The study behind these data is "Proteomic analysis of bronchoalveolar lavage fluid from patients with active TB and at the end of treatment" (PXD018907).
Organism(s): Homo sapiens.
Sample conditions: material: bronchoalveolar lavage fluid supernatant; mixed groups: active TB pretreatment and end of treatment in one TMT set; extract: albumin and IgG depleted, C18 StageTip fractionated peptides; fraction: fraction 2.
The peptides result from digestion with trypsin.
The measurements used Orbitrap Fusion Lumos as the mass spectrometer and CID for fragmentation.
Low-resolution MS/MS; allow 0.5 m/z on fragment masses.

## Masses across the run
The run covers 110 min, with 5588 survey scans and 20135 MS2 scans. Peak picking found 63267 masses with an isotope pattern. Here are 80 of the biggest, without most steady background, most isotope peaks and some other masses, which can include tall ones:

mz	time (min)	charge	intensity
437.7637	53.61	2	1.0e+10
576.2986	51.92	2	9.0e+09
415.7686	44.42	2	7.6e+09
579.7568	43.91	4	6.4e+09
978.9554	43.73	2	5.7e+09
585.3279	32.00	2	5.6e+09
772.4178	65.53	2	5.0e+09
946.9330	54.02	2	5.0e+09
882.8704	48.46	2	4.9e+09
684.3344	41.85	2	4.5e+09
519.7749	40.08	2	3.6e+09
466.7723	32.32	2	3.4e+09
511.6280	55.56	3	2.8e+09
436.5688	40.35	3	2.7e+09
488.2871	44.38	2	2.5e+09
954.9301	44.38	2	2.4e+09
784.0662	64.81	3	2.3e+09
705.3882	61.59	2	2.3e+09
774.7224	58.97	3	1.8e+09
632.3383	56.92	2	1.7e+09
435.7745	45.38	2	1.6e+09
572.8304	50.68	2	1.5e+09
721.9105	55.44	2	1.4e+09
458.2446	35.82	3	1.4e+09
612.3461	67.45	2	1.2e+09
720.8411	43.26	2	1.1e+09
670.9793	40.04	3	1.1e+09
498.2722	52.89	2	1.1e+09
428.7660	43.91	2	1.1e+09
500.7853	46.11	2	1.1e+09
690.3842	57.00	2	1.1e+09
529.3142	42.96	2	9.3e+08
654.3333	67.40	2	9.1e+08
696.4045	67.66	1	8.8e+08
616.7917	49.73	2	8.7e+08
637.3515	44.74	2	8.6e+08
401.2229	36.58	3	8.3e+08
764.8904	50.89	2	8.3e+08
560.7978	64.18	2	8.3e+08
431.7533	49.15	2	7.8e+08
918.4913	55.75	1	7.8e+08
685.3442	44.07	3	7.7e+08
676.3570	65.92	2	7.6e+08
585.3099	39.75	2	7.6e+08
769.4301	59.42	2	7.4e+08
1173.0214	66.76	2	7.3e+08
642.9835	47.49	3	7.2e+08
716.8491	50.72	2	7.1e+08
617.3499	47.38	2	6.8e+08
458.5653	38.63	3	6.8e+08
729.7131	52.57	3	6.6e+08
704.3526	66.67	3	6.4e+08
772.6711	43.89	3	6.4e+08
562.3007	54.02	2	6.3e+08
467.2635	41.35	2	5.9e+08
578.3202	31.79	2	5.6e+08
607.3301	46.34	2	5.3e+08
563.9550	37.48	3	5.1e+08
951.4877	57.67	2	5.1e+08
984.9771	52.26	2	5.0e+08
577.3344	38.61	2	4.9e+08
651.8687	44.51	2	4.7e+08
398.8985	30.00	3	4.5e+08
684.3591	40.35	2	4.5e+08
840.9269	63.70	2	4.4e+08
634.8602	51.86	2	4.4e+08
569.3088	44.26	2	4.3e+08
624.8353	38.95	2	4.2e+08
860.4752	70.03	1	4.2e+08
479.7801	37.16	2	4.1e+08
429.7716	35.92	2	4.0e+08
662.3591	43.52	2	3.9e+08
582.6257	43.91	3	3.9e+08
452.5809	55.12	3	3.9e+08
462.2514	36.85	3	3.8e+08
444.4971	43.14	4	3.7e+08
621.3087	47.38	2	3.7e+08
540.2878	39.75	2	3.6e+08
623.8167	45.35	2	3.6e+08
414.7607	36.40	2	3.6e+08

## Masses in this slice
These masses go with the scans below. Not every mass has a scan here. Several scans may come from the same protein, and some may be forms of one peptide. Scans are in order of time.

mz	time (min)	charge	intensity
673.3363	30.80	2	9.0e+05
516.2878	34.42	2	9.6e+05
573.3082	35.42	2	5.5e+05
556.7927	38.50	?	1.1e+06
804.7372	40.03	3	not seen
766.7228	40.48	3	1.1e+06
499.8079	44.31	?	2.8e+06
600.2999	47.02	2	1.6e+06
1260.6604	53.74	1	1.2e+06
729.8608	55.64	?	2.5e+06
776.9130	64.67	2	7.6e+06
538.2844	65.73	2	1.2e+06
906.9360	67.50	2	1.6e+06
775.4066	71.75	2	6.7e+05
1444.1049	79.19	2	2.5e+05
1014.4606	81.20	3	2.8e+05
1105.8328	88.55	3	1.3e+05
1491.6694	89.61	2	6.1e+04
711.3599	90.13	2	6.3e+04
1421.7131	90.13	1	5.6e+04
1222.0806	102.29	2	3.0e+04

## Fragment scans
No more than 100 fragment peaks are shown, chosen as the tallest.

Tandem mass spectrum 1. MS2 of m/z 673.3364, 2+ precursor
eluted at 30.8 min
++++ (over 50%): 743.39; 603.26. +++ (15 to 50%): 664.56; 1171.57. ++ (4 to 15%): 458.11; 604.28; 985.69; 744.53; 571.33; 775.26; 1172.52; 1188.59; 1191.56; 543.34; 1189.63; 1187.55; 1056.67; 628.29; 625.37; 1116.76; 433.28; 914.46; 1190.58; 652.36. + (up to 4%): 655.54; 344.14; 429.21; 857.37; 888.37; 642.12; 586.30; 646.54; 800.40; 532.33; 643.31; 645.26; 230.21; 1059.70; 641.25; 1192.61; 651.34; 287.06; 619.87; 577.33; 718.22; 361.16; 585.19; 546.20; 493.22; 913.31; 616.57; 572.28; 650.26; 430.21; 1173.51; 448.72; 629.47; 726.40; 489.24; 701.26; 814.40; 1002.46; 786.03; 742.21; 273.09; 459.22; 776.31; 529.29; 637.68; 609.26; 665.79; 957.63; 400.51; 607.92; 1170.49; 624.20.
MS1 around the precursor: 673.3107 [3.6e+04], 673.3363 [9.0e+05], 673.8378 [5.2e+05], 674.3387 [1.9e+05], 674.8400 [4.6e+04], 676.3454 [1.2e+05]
Sequences that fit:
#1 (+229.16)-GGNIGDGGGAADR (99%)
Protein: Transitional endoplasmic reticulum ATPase (VCP, P55072)
Identified fragments: 603.26: y7, 775.26: y9, 888.37: y10, 287.06: b1, 458.11: b3, 571.33: b4, 628.29: b5, 743.39: b6, 800.40: b7, 857.37: b8, 914.46: b9, 1056.67: b11, 1171.57: b12, 586.30: y7-NH3, 543.34: a4, 664.56: precursor-H2O++, 459.22: b3 isotope, 572.28: b4 isotope, 604.28: y7 isotope, 629.47: b5 isotope, 744.53: b6 isotope, 776.31: y9 isotope, 1172.52: b12 isotope

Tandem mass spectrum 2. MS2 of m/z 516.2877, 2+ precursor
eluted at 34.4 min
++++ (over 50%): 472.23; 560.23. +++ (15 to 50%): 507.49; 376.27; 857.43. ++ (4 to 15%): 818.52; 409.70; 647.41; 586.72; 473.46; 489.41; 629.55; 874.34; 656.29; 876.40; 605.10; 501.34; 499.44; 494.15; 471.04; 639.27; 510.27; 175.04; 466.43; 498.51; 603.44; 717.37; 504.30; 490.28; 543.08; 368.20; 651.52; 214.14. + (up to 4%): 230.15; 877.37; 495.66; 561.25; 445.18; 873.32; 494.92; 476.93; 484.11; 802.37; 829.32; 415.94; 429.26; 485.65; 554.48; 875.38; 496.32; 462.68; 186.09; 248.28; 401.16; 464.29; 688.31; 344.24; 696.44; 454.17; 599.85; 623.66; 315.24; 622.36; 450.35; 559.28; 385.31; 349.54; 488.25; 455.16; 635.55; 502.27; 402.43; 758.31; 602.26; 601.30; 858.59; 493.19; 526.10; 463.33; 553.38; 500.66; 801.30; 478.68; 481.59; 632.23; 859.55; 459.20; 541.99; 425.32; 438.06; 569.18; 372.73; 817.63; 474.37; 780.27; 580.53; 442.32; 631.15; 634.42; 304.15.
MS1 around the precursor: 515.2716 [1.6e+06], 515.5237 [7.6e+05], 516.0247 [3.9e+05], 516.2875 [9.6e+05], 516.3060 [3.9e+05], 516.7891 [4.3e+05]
Sequences that fit:
#1 (+229.16)-NESSPIR (90%)
Protein: M-phase phosphoprotein 9 (MPHOSPH9, Q99550)
Identified fragments: 175.04: y1, 385.31: y3, 472.23: y4, 559.28: y5, 688.31: y6, 344.24: b1, 560.23: b3, 647.41: b4, 857.43: b6, 368.20: y3-NH3, 445.18: a2, 507.49: precursor-H2O++, 561.25: b3 isotope, 858.59: b6 isotope

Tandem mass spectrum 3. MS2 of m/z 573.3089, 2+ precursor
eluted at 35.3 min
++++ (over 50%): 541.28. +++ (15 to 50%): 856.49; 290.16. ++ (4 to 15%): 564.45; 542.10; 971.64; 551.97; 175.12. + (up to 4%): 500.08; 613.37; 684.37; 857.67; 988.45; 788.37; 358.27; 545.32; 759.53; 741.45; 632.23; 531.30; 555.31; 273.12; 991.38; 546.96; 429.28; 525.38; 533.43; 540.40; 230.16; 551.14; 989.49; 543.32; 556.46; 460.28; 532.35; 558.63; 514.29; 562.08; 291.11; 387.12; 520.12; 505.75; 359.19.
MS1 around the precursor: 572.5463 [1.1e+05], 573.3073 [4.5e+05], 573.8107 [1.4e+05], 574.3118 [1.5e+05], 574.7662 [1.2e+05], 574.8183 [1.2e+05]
Sequences that fit:
#1 (+229.16)-QAALAGN(+0.98)DR (99%)
Protein: Golgi membrane protein 1 (GOLM1, Q8NBJ4)
Identified fragments: 175.12: y1, 290.16: y2, 788.37: y8, 358.27: b1, 613.37: b4, 684.37: b5, 741.45: b6, 856.49: b7, 971.64: b8, 273.12: y2-NH3, 564.45: precursor-H2O++, 359.19: b1 isotope, 857.67: b7 isotope

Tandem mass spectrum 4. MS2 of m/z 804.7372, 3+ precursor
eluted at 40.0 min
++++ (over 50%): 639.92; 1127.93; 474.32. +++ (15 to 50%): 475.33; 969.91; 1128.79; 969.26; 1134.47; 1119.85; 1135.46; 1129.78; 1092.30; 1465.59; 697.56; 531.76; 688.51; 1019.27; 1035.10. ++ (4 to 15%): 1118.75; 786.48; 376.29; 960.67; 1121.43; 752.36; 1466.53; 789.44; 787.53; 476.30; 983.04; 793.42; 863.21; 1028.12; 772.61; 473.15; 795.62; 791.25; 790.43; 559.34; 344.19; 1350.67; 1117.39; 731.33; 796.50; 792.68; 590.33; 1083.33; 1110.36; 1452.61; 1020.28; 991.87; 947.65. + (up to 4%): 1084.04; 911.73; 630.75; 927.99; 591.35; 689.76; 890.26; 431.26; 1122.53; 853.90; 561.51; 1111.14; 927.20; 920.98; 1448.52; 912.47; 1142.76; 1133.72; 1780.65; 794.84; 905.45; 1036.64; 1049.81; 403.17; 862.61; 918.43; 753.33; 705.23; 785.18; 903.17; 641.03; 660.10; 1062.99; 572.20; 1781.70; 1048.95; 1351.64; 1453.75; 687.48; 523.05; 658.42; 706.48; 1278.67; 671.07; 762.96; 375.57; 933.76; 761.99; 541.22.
Sequences that fit:
#1 (+229.16)-NSQEDSEDSEDK(+229.16)DVK(+229.16) (99%)
Protein: Nuclear ubiquitous casein and cyclin-dependent kinase substrate 1 (NUCKS1, Q9H1E3)
Identified fragments: 376.29: y1, 475.33: y2, 590.33: y3, 947.65: y4, 474.32: y4++, 1278.67: y7, 639.92: y7++, 697.56: y8++, 1035.10: y14++, 344.19: b1, 431.26: b2, 559.34: b3, 890.26: b6, 1134.47: b8, 1350.67: b10, 1465.59: b11, 969.91: b13++, 1019.27: b14++, 786.48: b5-NH3, 1448.52: b11-NH3, 960.67: b13-H2O++, 403.17: a2, 531.76: y5++ or y10-NH3+++, 688.51: y8-H2O++ or b4, 476.30: y2 isotope, 787.53: b5-NH3 isotope, 1135.46: b8 isotope, 1351.64: b10 isotope, 1466.53: b11 isotope

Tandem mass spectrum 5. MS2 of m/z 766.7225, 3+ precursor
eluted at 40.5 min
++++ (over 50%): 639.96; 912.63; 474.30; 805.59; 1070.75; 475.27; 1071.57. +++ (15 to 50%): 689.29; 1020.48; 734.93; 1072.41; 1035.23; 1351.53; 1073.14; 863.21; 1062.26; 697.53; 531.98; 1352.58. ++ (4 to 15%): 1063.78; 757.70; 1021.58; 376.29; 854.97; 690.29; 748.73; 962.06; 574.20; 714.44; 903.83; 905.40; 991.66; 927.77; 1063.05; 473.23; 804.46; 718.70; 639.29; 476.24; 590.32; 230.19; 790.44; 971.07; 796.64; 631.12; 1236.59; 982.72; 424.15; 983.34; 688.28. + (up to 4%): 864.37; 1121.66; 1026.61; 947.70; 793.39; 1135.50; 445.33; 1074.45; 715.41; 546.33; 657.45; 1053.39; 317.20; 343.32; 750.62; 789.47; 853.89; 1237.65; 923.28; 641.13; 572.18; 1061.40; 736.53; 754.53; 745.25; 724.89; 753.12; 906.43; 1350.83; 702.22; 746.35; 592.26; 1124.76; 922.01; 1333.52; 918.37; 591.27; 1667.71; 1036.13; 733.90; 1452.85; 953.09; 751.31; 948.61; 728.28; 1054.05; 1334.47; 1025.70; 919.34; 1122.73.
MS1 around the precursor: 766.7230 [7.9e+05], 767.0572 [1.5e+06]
Compared with scan 4, this peptide measures about 114.04 Da lighter. Shared peaks include scan 4's y1, y3, y4, y4++, y7++ and y8++. Shifted by that mass: scan 4's b2 to 317.20 (b1 here), b3 to 445.33 (b2 here), b8 to 1020.48 (b7 here), b10 to 1236.59 (b9 here), b11 to 1351.53 (b10 here).
Sequences that fit:
#1 (+229.16)-SQEDSEDSEDK(+229.16)DVK(+229.16) (99%)
Protein: Nuclear ubiquitous casein and cyclin-dependent kinase substrate 1 (NUCKS1, Q9H1E3)
Identified fragments: 376.29: y1, 590.32: y3, 947.70: y4, 474.30: y4++, 531.98: y5++, 639.96: y7++, 697.53: y8++, 805.59: y10++, 863.21: y11++, 991.66: y13++, 317.20: b1, 445.33: b2, 574.20: b3, 689.29: b4, 905.40: b6, 1020.48: b7, 1236.59: b9, 1351.53: b10, 854.97: b11++, 912.63: b12++, 962.06: b13++, 1333.52: b10-H2O, 546.33: a3, 903.83: b12-H2O++ or b12-NH3++, 591.27: y3 isotope, 690.29: b4 isotope, 906.43: b6 isotope, 948.61: y4 isotope, 1021.58: b7 isotope, 1237.65: b9 isotope, 1352.58: b10 isotope

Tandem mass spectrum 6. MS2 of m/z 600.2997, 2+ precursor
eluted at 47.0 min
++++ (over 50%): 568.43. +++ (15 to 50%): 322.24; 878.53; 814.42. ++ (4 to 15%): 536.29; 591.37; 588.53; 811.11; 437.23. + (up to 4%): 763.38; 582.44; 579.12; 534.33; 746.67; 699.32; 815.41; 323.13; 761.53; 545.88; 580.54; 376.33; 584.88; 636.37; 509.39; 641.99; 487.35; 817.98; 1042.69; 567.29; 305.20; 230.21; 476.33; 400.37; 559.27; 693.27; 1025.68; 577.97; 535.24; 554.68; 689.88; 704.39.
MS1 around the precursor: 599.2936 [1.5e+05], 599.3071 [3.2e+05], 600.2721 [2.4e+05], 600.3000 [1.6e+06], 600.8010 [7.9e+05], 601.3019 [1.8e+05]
Sequences that fit:
#1 (+229.16)-AVTM(+15.99)DDFR (99%)
Protein: Transitional endoplasmic reticulum ATPase (VCP, P55072)
Identified fragments: 322.24: y2, 437.23: y3, 699.32: y5, 763.38: b5, 878.53: b6, 534.33: y4-H2O, 591.37: precursor-H2O++

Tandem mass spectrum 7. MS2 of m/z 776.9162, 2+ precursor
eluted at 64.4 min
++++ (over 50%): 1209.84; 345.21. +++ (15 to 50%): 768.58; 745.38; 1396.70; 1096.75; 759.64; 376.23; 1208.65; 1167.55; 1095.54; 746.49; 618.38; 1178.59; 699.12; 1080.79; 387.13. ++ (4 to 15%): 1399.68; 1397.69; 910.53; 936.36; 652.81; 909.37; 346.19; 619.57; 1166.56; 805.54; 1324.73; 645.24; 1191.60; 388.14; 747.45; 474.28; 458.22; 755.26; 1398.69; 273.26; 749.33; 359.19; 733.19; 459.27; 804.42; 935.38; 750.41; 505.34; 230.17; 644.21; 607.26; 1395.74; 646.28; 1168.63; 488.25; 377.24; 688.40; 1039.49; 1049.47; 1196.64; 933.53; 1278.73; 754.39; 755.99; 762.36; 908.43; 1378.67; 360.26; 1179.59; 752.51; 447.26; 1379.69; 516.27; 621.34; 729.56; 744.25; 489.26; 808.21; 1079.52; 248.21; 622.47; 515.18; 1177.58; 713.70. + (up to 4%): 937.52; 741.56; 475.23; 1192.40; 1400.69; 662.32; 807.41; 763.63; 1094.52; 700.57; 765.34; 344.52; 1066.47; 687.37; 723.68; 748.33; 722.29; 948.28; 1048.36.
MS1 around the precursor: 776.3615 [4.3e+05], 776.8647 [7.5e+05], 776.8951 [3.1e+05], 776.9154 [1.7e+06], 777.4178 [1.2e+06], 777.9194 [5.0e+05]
Sequences that fit:
#1 (+229.16)-N(+0.98)EFQGELEK(+229.16) (99%)
Protein: Golgi membrane protein 1 (GOLM1, Q8NBJ4)
Identified fragments: 376.23: y1, 505.34: y2, 618.38: y3, 804.42: y5, 1079.52: y7, 1208.65: y8, 345.21: b1, 474.28: b2, 621.34: b3, 749.33: b4, 935.38: b6, 1048.36: b7, 1177.58: b8, 359.19: y1-NH3, 488.25: y2-NH3, 729.56: y4-H2O, 1191.60: y8-NH3, 377.24: y1 isotope, 475.23: b2 isotope, 1192.40: y8-NH3 isotope

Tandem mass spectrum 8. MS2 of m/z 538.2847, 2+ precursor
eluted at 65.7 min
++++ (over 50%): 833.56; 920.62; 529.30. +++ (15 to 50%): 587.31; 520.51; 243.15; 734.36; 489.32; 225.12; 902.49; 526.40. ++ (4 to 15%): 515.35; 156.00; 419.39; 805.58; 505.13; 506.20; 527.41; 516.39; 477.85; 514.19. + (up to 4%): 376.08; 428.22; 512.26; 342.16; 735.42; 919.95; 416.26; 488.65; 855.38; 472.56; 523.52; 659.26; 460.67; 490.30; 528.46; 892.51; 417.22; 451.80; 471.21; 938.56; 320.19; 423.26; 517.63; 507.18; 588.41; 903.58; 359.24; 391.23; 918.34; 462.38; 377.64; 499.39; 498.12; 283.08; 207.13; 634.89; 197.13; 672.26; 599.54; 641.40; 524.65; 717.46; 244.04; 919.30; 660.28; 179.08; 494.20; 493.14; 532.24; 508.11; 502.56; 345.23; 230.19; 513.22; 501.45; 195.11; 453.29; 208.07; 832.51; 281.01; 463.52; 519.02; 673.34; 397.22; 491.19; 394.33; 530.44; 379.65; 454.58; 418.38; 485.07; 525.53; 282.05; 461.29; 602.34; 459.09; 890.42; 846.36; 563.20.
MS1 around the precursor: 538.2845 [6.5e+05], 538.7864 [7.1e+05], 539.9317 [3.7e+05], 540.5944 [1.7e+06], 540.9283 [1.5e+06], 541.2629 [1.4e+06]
Sequences that fit:
#1 (+229.16)-ELDFVSH (99%)
Protein: Nucleobindin-1 (NUCB1, Q02818)
Identified fragments: 156.00: y1, 243.15: y2, 342.16: y3, 489.32: y4, 359.24: b1, 587.31: b3, 734.36: b4, 833.56: b5, 920.62: b6, 225.12: y2-H2O, 471.21: y4-H2O, 902.49: b6-H2O, 892.51: a6, 529.30: precursor-H2O++, 490.30: y4 isotope, 588.41: b3 isotope, 735.42: b4 isotope, 903.58: b6-H2O isotope

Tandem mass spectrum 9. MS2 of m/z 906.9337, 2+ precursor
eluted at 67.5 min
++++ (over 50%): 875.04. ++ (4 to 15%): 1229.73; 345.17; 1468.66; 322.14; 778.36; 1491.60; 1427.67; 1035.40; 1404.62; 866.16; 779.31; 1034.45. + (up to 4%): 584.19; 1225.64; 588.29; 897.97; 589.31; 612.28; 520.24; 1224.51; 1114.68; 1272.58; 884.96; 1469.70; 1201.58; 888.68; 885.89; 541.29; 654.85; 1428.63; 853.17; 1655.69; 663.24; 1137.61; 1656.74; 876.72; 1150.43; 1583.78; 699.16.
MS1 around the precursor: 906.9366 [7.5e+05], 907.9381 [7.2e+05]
Sequences that fit:
#1 (+229.16)-DPVASTSNLDM(+15.99)DFR (99%)
Protein: Phospholipid transfer protein (PLTP, P55058)
Identified fragments: 322.14: y2, 584.19: y4, 1468.66: y13, 345.17: b1, 612.28: b4, 1229.73: b10, 1491.60: b12, 897.97: precursor-H2O++, 1469.70: y13 isotope

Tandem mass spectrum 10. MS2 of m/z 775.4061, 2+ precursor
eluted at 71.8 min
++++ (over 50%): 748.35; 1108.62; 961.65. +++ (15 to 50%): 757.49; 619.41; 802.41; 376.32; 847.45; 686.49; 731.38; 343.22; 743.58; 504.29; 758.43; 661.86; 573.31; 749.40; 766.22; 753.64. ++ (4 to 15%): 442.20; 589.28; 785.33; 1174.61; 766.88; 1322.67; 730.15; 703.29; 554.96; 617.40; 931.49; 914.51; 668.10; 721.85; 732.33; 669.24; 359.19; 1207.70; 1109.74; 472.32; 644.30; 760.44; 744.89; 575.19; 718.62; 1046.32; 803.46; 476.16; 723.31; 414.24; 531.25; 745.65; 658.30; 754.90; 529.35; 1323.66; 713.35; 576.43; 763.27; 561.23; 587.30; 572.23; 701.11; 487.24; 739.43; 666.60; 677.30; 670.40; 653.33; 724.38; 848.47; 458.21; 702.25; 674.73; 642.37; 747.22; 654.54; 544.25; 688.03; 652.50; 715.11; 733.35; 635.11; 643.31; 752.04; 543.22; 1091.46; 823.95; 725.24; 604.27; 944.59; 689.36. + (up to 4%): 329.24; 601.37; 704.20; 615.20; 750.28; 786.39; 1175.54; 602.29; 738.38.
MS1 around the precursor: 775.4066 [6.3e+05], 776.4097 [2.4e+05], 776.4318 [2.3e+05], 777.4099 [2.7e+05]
Sequences that fit:
#1 NIDVFNVEDQK(+229.16) (99%)
Protein: Golgi membrane protein 1 (GOLM1, Q8NBJ4)
Identified fragments: 376.32: y1, 504.29: y2, 619.41: y3, 748.35: y4, 847.45: y5, 961.65: y6, 1108.62: y7, 554.96: y7++, 1207.70: y8, 1322.67: y9, 661.86: y9++, 343.22: b3, 442.20: b4, 589.28: b5, 703.29: b6, 802.41: b7, 931.49: b8, 1174.61: b10, 359.19: y1-NH3, 601.37: y3-H2O, 731.38: y4-NH3, 944.59: y6-NH3, 472.32: y6-H2O++, 572.23: b5-NH3, 785.33: b7-NH3, 914.51: b8-NH3, 414.24: a4, 766.22: precursor-H2O++, 704.20: b6 isotope, 732.33: y4-NH3 isotope, 749.40: y4 isotope, 786.39: b7-NH3 isotope, 803.46: b7 isotope, 848.47: y5 isotope, 1109.74: y7 isotope, 1175.54: b10 isotope, 1323.66: y9 isotope

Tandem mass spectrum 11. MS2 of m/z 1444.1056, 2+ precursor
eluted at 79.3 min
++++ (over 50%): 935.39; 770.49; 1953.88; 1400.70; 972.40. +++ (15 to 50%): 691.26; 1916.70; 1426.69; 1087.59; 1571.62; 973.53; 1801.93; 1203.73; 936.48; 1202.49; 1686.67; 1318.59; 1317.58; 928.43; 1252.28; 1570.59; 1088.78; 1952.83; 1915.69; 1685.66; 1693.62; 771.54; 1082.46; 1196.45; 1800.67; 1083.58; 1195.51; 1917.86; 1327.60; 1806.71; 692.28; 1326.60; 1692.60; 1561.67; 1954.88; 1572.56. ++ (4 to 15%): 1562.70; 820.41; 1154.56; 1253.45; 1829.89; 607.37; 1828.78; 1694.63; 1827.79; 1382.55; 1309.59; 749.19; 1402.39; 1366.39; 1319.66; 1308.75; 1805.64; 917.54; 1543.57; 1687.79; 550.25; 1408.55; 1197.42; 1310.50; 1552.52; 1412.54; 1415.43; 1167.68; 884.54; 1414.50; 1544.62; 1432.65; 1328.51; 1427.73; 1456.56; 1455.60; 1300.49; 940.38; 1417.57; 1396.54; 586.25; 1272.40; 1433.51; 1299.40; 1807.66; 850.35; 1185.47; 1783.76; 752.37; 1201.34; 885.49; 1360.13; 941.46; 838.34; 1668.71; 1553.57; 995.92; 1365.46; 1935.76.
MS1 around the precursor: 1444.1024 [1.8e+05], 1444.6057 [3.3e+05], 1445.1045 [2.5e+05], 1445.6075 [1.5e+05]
Sequences that fit:
#1 (+229.16)-DSGSDEDFLMEDDDDSDYGSSK(+229.16) (99%)
Protein: Nuclear ubiquitous casein and cyclin-dependent kinase substrate 1 (NUCKS1, Q9H1E3)
Identified fragments: 550.25: y3, 607.37: y4, 770.49: y5, 885.49: y6, 972.40: y7, 1087.59: y8, 1202.49: y9, 1317.58: y10, 1432.65: y11, 1561.67: y12, 1692.60: y13, 1805.64: y14, 1952.83: y15, 691.26: b5, 820.41: b6, 935.39: b7, 1082.46: b8, 1195.51: b9, 1326.60: b10, 1455.60: b11, 1570.59: b12, 1685.66: b13, 1800.67: b14, 1915.69: b15, 752.37: y5-H2O, 1185.47: y9-NH3, 1300.49: y10-NH3, 1414.50: y11-H2O, 1543.57: y12-H2O, 1935.76: y15-NH3, 692.28: b5 isotope, 771.54: y5 isotope, 936.48: b7 isotope, 973.53: y7 isotope, 1088.78: y8 isotope, 1318.59: y10 isotope, 1433.51: y11 isotope, 1456.56: b11 isotope, 1562.70: y12 isotope

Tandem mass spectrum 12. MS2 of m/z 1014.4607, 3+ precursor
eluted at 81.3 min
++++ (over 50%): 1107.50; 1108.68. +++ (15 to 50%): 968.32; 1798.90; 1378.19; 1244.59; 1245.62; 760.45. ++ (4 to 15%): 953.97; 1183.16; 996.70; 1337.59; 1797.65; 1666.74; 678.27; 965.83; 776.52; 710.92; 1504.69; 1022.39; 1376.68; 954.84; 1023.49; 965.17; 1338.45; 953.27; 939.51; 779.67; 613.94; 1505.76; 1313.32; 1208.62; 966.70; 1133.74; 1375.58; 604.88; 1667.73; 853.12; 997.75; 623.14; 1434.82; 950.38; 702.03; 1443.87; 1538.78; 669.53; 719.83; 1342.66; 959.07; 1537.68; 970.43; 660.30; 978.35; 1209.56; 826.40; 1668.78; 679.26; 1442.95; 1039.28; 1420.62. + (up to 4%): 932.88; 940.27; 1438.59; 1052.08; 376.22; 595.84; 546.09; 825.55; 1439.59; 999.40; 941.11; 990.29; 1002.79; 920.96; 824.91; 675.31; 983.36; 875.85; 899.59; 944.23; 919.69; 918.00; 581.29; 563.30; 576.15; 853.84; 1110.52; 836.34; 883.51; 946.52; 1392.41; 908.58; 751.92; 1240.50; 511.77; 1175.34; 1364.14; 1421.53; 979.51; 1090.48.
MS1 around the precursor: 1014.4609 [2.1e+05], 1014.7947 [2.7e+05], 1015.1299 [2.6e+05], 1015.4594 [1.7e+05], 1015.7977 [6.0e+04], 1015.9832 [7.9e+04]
Sequences that fit:
#1 (+229.16)-EFGDTGEGWETVEMHPAYTEEELR (99%)
Protein: Nucleobindin-1 (NUCB1, Q02818)
Identified fragments: 675.31: y5, 776.52: y6, 939.51: y7, 1107.50: y9, 1244.59: y10, 1375.58: y11, 1504.69: y12, 853.12: y14++, 563.30: b3, 678.27: b4, 836.34: b6, 1022.39: b8, 1208.62: b9, 1337.59: b10, 1438.59: b11, 1537.68: b12, 1666.74: b13, 1797.65: b14, 899.59: b14++, 968.32: b15++, 1052.08: b17++, 1133.74: b18++, 1313.32: b21++, 1090.48: y9-NH3, 660.30: b4-H2O, 1420.62: b11-H2O, 760.45: b12-H2O++, 679.26: b4 isotope, 1108.68: y9 isotope, 1209.56: b9 isotope, 1245.62: y10 isotope, 1338.45: b10 isotope, 1421.53: b11-H2O isotope, 1439.59: b11 isotope, 1505.76: y12 isotope, 1667.73: b13 isotope

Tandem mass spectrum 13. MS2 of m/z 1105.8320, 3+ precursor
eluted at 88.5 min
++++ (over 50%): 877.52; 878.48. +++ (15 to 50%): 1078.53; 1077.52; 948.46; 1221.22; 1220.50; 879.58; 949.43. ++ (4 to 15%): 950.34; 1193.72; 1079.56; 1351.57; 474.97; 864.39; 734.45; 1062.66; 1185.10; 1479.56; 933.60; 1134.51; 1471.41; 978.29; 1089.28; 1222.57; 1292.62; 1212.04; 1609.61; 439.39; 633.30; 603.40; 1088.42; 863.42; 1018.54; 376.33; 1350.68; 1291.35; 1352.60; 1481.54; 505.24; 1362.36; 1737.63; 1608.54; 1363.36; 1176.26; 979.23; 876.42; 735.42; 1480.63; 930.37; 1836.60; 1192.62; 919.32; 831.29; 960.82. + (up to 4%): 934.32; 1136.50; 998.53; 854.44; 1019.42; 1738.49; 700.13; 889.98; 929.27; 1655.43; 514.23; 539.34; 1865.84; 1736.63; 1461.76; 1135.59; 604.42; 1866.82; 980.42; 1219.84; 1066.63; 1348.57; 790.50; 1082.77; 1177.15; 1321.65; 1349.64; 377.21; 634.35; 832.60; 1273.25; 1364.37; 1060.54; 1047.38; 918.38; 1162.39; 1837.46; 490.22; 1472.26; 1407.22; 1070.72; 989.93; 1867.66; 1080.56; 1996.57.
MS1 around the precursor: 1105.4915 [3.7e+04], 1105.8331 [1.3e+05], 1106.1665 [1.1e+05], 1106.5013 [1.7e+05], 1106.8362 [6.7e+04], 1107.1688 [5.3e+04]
Sequences that fit:
#1 (+229.16)-EMLMEDVGSEEEQEEEDEAPFQEK(+229.16) (99%)
Protein: Nuclear ubiquitous casein and cyclin-dependent kinase substrate 1 (NUCKS1, Q9H1E3)
Identified fragments: 376.33: y1, 505.24: y2, 633.30: y3, 877.52: y5, 948.46: y6, 474.97: y6++, 1192.62: y8, 1321.65: y9, 854.44: y12++, 490.22: b2, 603.40: b3, 734.45: b4, 863.42: b5, 978.29: b6, 1134.51: b8, 1350.68: b10, 1479.56: b11, 1608.54: b12, 1736.63: b13, 1865.84: b14, 933.60: b14++, 1062.66: b16++, 1220.50: b19++, 1077.52: y7 or b7, 604.42: b3 isotope, 634.35: y3 isotope, 735.42: b4 isotope, 878.48: y5 isotope, 979.23: b6 isotope, 1135.59: b8 isotope, 1480.63: b11 isotope, 1866.82: b14 isotope

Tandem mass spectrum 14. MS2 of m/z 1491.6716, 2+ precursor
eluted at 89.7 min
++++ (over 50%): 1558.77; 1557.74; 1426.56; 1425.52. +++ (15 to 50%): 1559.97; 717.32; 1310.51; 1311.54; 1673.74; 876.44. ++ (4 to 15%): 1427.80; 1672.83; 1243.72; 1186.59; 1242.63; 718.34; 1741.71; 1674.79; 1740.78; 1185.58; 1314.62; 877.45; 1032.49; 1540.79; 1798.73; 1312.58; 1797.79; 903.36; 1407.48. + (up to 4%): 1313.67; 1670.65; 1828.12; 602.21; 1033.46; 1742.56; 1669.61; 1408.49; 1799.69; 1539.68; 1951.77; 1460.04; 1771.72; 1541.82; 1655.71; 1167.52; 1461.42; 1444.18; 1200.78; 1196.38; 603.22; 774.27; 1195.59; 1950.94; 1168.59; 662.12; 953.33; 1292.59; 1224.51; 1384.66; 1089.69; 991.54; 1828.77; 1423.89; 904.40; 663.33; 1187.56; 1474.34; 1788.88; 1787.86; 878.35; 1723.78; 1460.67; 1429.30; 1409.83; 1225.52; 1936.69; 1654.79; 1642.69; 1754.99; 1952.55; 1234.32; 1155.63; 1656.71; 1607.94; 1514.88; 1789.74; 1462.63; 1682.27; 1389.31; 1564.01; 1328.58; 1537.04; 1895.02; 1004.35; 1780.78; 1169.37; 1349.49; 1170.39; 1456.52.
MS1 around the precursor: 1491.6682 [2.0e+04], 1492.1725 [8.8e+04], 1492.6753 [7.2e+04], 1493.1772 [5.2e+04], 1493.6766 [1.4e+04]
Sequences that fit:
#1 (+229.16)-GDAEDGEEYDDPFAGPPDTISLASER (99%)
Protein: Src kinase-associated phosphoprotein 2 (SKAP2, O75563)
Identified fragments: 876.44: y8, 1185.58: y11, 1242.63: y12, 1557.74: y15, 1672.83: y16, 602.21: b4, 717.32: b5, 903.36: b7, 1032.49: b8, 1310.51: b10, 1425.52: b11, 1669.61: b13, 1740.78: b14, 1797.79: b15, 1539.68: y15-H2O, 1540.79: y15-NH3, 1407.48: b11-H2O, 718.34: b5 isotope, 877.45: y8 isotope, 904.40: b7 isotope, 1033.46: b8 isotope, 1311.54: b10 isotope, 1426.56: b11 isotope, 1541.82: y15-NH3 isotope, 1670.65: b13 isotope, 1741.71: b14 isotope, 1798.73: b15 isotope

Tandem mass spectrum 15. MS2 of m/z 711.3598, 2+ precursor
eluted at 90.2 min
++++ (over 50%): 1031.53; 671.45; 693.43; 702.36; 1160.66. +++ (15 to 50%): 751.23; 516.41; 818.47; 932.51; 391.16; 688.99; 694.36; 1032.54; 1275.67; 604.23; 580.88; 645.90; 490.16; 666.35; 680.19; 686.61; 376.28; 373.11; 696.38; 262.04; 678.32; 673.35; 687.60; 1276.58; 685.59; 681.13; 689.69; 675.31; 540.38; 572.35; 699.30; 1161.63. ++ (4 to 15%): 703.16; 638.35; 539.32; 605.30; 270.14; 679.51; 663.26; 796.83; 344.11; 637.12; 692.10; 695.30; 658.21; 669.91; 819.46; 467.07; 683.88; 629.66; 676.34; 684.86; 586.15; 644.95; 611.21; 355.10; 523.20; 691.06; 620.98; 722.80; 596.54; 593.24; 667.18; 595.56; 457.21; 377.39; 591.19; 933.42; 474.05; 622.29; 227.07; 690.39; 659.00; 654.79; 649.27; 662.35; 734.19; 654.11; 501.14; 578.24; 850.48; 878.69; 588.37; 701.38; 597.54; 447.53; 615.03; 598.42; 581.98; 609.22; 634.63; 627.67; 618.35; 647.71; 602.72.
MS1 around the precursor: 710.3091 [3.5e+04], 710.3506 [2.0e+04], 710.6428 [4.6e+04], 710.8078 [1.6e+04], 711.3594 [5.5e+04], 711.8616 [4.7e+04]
Sequences that fit:
#1 (+229.16)-NIDVFNVEDQ (99%)
Protein: Golgi membrane protein 1 (GOLM1, Q8NBJ4)
Identified fragments: 262.04: y2, 391.16: y3, 490.16: y4, 604.23: y5, 751.23: y6, 850.48: y7, 344.11: b1, 457.21: b2, 572.35: b3, 671.45: b4, 818.47: b5, 932.51: b6, 1031.53: b7, 1160.66: b8, 1275.67: b9, 373.11: y3-H2O, 702.36: precursor-H2O++, 605.30: y5 isotope, 819.46: b5 isotope, 933.42: b6 isotope, 1032.54: b7 isotope, 1161.63: b8 isotope, 1276.58: b9 isotope

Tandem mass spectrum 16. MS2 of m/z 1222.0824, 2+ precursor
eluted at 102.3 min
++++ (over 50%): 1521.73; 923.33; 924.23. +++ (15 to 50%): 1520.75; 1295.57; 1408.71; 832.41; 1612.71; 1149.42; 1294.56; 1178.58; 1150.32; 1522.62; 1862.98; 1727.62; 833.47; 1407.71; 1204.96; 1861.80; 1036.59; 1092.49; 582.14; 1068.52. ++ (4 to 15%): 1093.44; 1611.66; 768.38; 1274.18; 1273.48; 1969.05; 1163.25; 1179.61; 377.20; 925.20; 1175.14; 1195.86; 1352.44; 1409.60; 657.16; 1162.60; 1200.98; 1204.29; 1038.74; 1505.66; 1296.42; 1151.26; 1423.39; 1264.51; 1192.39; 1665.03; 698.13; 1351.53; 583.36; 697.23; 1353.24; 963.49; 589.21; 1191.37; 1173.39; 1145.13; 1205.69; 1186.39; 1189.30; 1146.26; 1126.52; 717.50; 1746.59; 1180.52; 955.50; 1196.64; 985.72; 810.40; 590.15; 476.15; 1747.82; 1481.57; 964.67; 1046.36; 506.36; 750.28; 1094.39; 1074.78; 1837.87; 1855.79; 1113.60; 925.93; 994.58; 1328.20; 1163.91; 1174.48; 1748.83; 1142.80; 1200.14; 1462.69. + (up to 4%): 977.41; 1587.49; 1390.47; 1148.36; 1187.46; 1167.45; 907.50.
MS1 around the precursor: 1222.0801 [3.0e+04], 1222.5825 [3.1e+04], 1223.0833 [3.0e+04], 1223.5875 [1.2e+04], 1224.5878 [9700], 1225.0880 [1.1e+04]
Sequences that fit:
#1 (+229.16)-FVLQDMESDIIPEDYDER (99%)
Protein: Src kinase-associated phosphoprotein 2 (SKAP2, O75563)
Identified fragments: 582.14: y4, 697.23: y5, 923.33: y7, 1036.59: y8, 1149.42: y9, 1264.51: y10, 1351.53: y11, 1611.66: y13, 377.20: b1, 476.15: b2, 589.21: b3, 717.50: b4, 832.41: b5, 963.49: b6, 1092.49: b7, 1294.56: b9, 1407.71: b10, 1520.75: b11, 1861.80: b14, 1462.69: y12-H2O, 1162.60: b8-NH3, 833.47: b5 isotope, 924.23: y7 isotope, 964.67: b6 isotope, 1093.44: b7 isotope, 1150.32: y9 isotope, 1862.98: b14 isotope

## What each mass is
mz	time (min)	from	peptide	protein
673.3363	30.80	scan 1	(+229.16)-GGNIGDGGGAADR	VCP
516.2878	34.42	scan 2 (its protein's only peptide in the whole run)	(+229.16)-NESSPIR	MPHOSPH9 (rests on one peptide)
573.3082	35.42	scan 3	(+229.16)-QAALAGN(+0.98)DR	GOLM1
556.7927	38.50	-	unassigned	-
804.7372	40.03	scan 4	(+229.16)-NSQEDSEDSEDK(+229.16)DVK(+229.16)	NUCKS1
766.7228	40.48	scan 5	(+229.16)-SQEDSEDSEDK(+229.16)DVK(+229.16)	NUCKS1
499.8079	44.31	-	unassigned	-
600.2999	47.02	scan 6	(+229.16)-AVTM(+15.99)DDFR	VCP
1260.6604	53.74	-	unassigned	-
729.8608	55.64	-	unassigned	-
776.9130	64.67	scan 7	(+229.16)-N(+0.98)EFQGELEK(+229.16)	GOLM1
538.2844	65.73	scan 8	(+229.16)-ELDFVSH	NUCB1
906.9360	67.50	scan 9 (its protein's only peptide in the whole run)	(+229.16)-DPVASTSNLDM(+15.99)DFR	PLTP (rests on one peptide)
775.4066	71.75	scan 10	NIDVFNVEDQK(+229.16)	GOLM1
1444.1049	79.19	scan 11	(+229.16)-DSGSDEDFLMEDDDDSDYGSSK(+229.16)	NUCKS1
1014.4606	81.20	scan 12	(+229.16)-EFGDTGEGWETVEMHPAYTEEELR	NUCB1
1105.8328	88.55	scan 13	(+229.16)-EMLMEDVGSEEEQEEEDEAPFQEK(+229.16)	NUCKS1
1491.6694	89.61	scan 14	(+229.16)-GDAEDGEEYDDPFAGPPDTISLASER	SKAP2
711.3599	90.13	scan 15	(+229.16)-NIDVFNVEDQ	GOLM1
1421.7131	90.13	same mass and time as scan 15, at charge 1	(+229.16)-NIDVFNVEDQ	GOLM1
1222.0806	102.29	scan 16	(+229.16)-FVLQDMESDIIPEDYDER	SKAP2

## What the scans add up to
- Scans 1 and 6: 2 peptides of Transitional endoplasmic reticulum ATPase (VCP, P55072). These scans cover residues 446-453 and 587-599 of its 806 residues.
- Scans 3, 7, 10 and 15: 4 peptides of Golgi membrane protein 1 (GOLM1, Q8NBJ4). These scans cover residues 68-76 and 365-384 of its 401 residues.
- Scans 4, 5, 11 and 13: 4 peptides of Nuclear ubiquitous casein and cyclin-dependent kinase substrate 1 (NUCKS1, Q9H1E3). These scans cover residues 53-67 and 105-150 of its 243 residues.
- Scans 8 and 12: 2 peptides of Nucleobindin-1 (NUCB1, Q02818). These scans cover residues 88-94 and 325-348 of its 461 residues.
- Scans 14 and 16: 2 peptides of Src kinase-associated phosphoprotein 2 (SKAP2, O75563). These scans cover residues 67-92 and 216-233 of its 359 residues.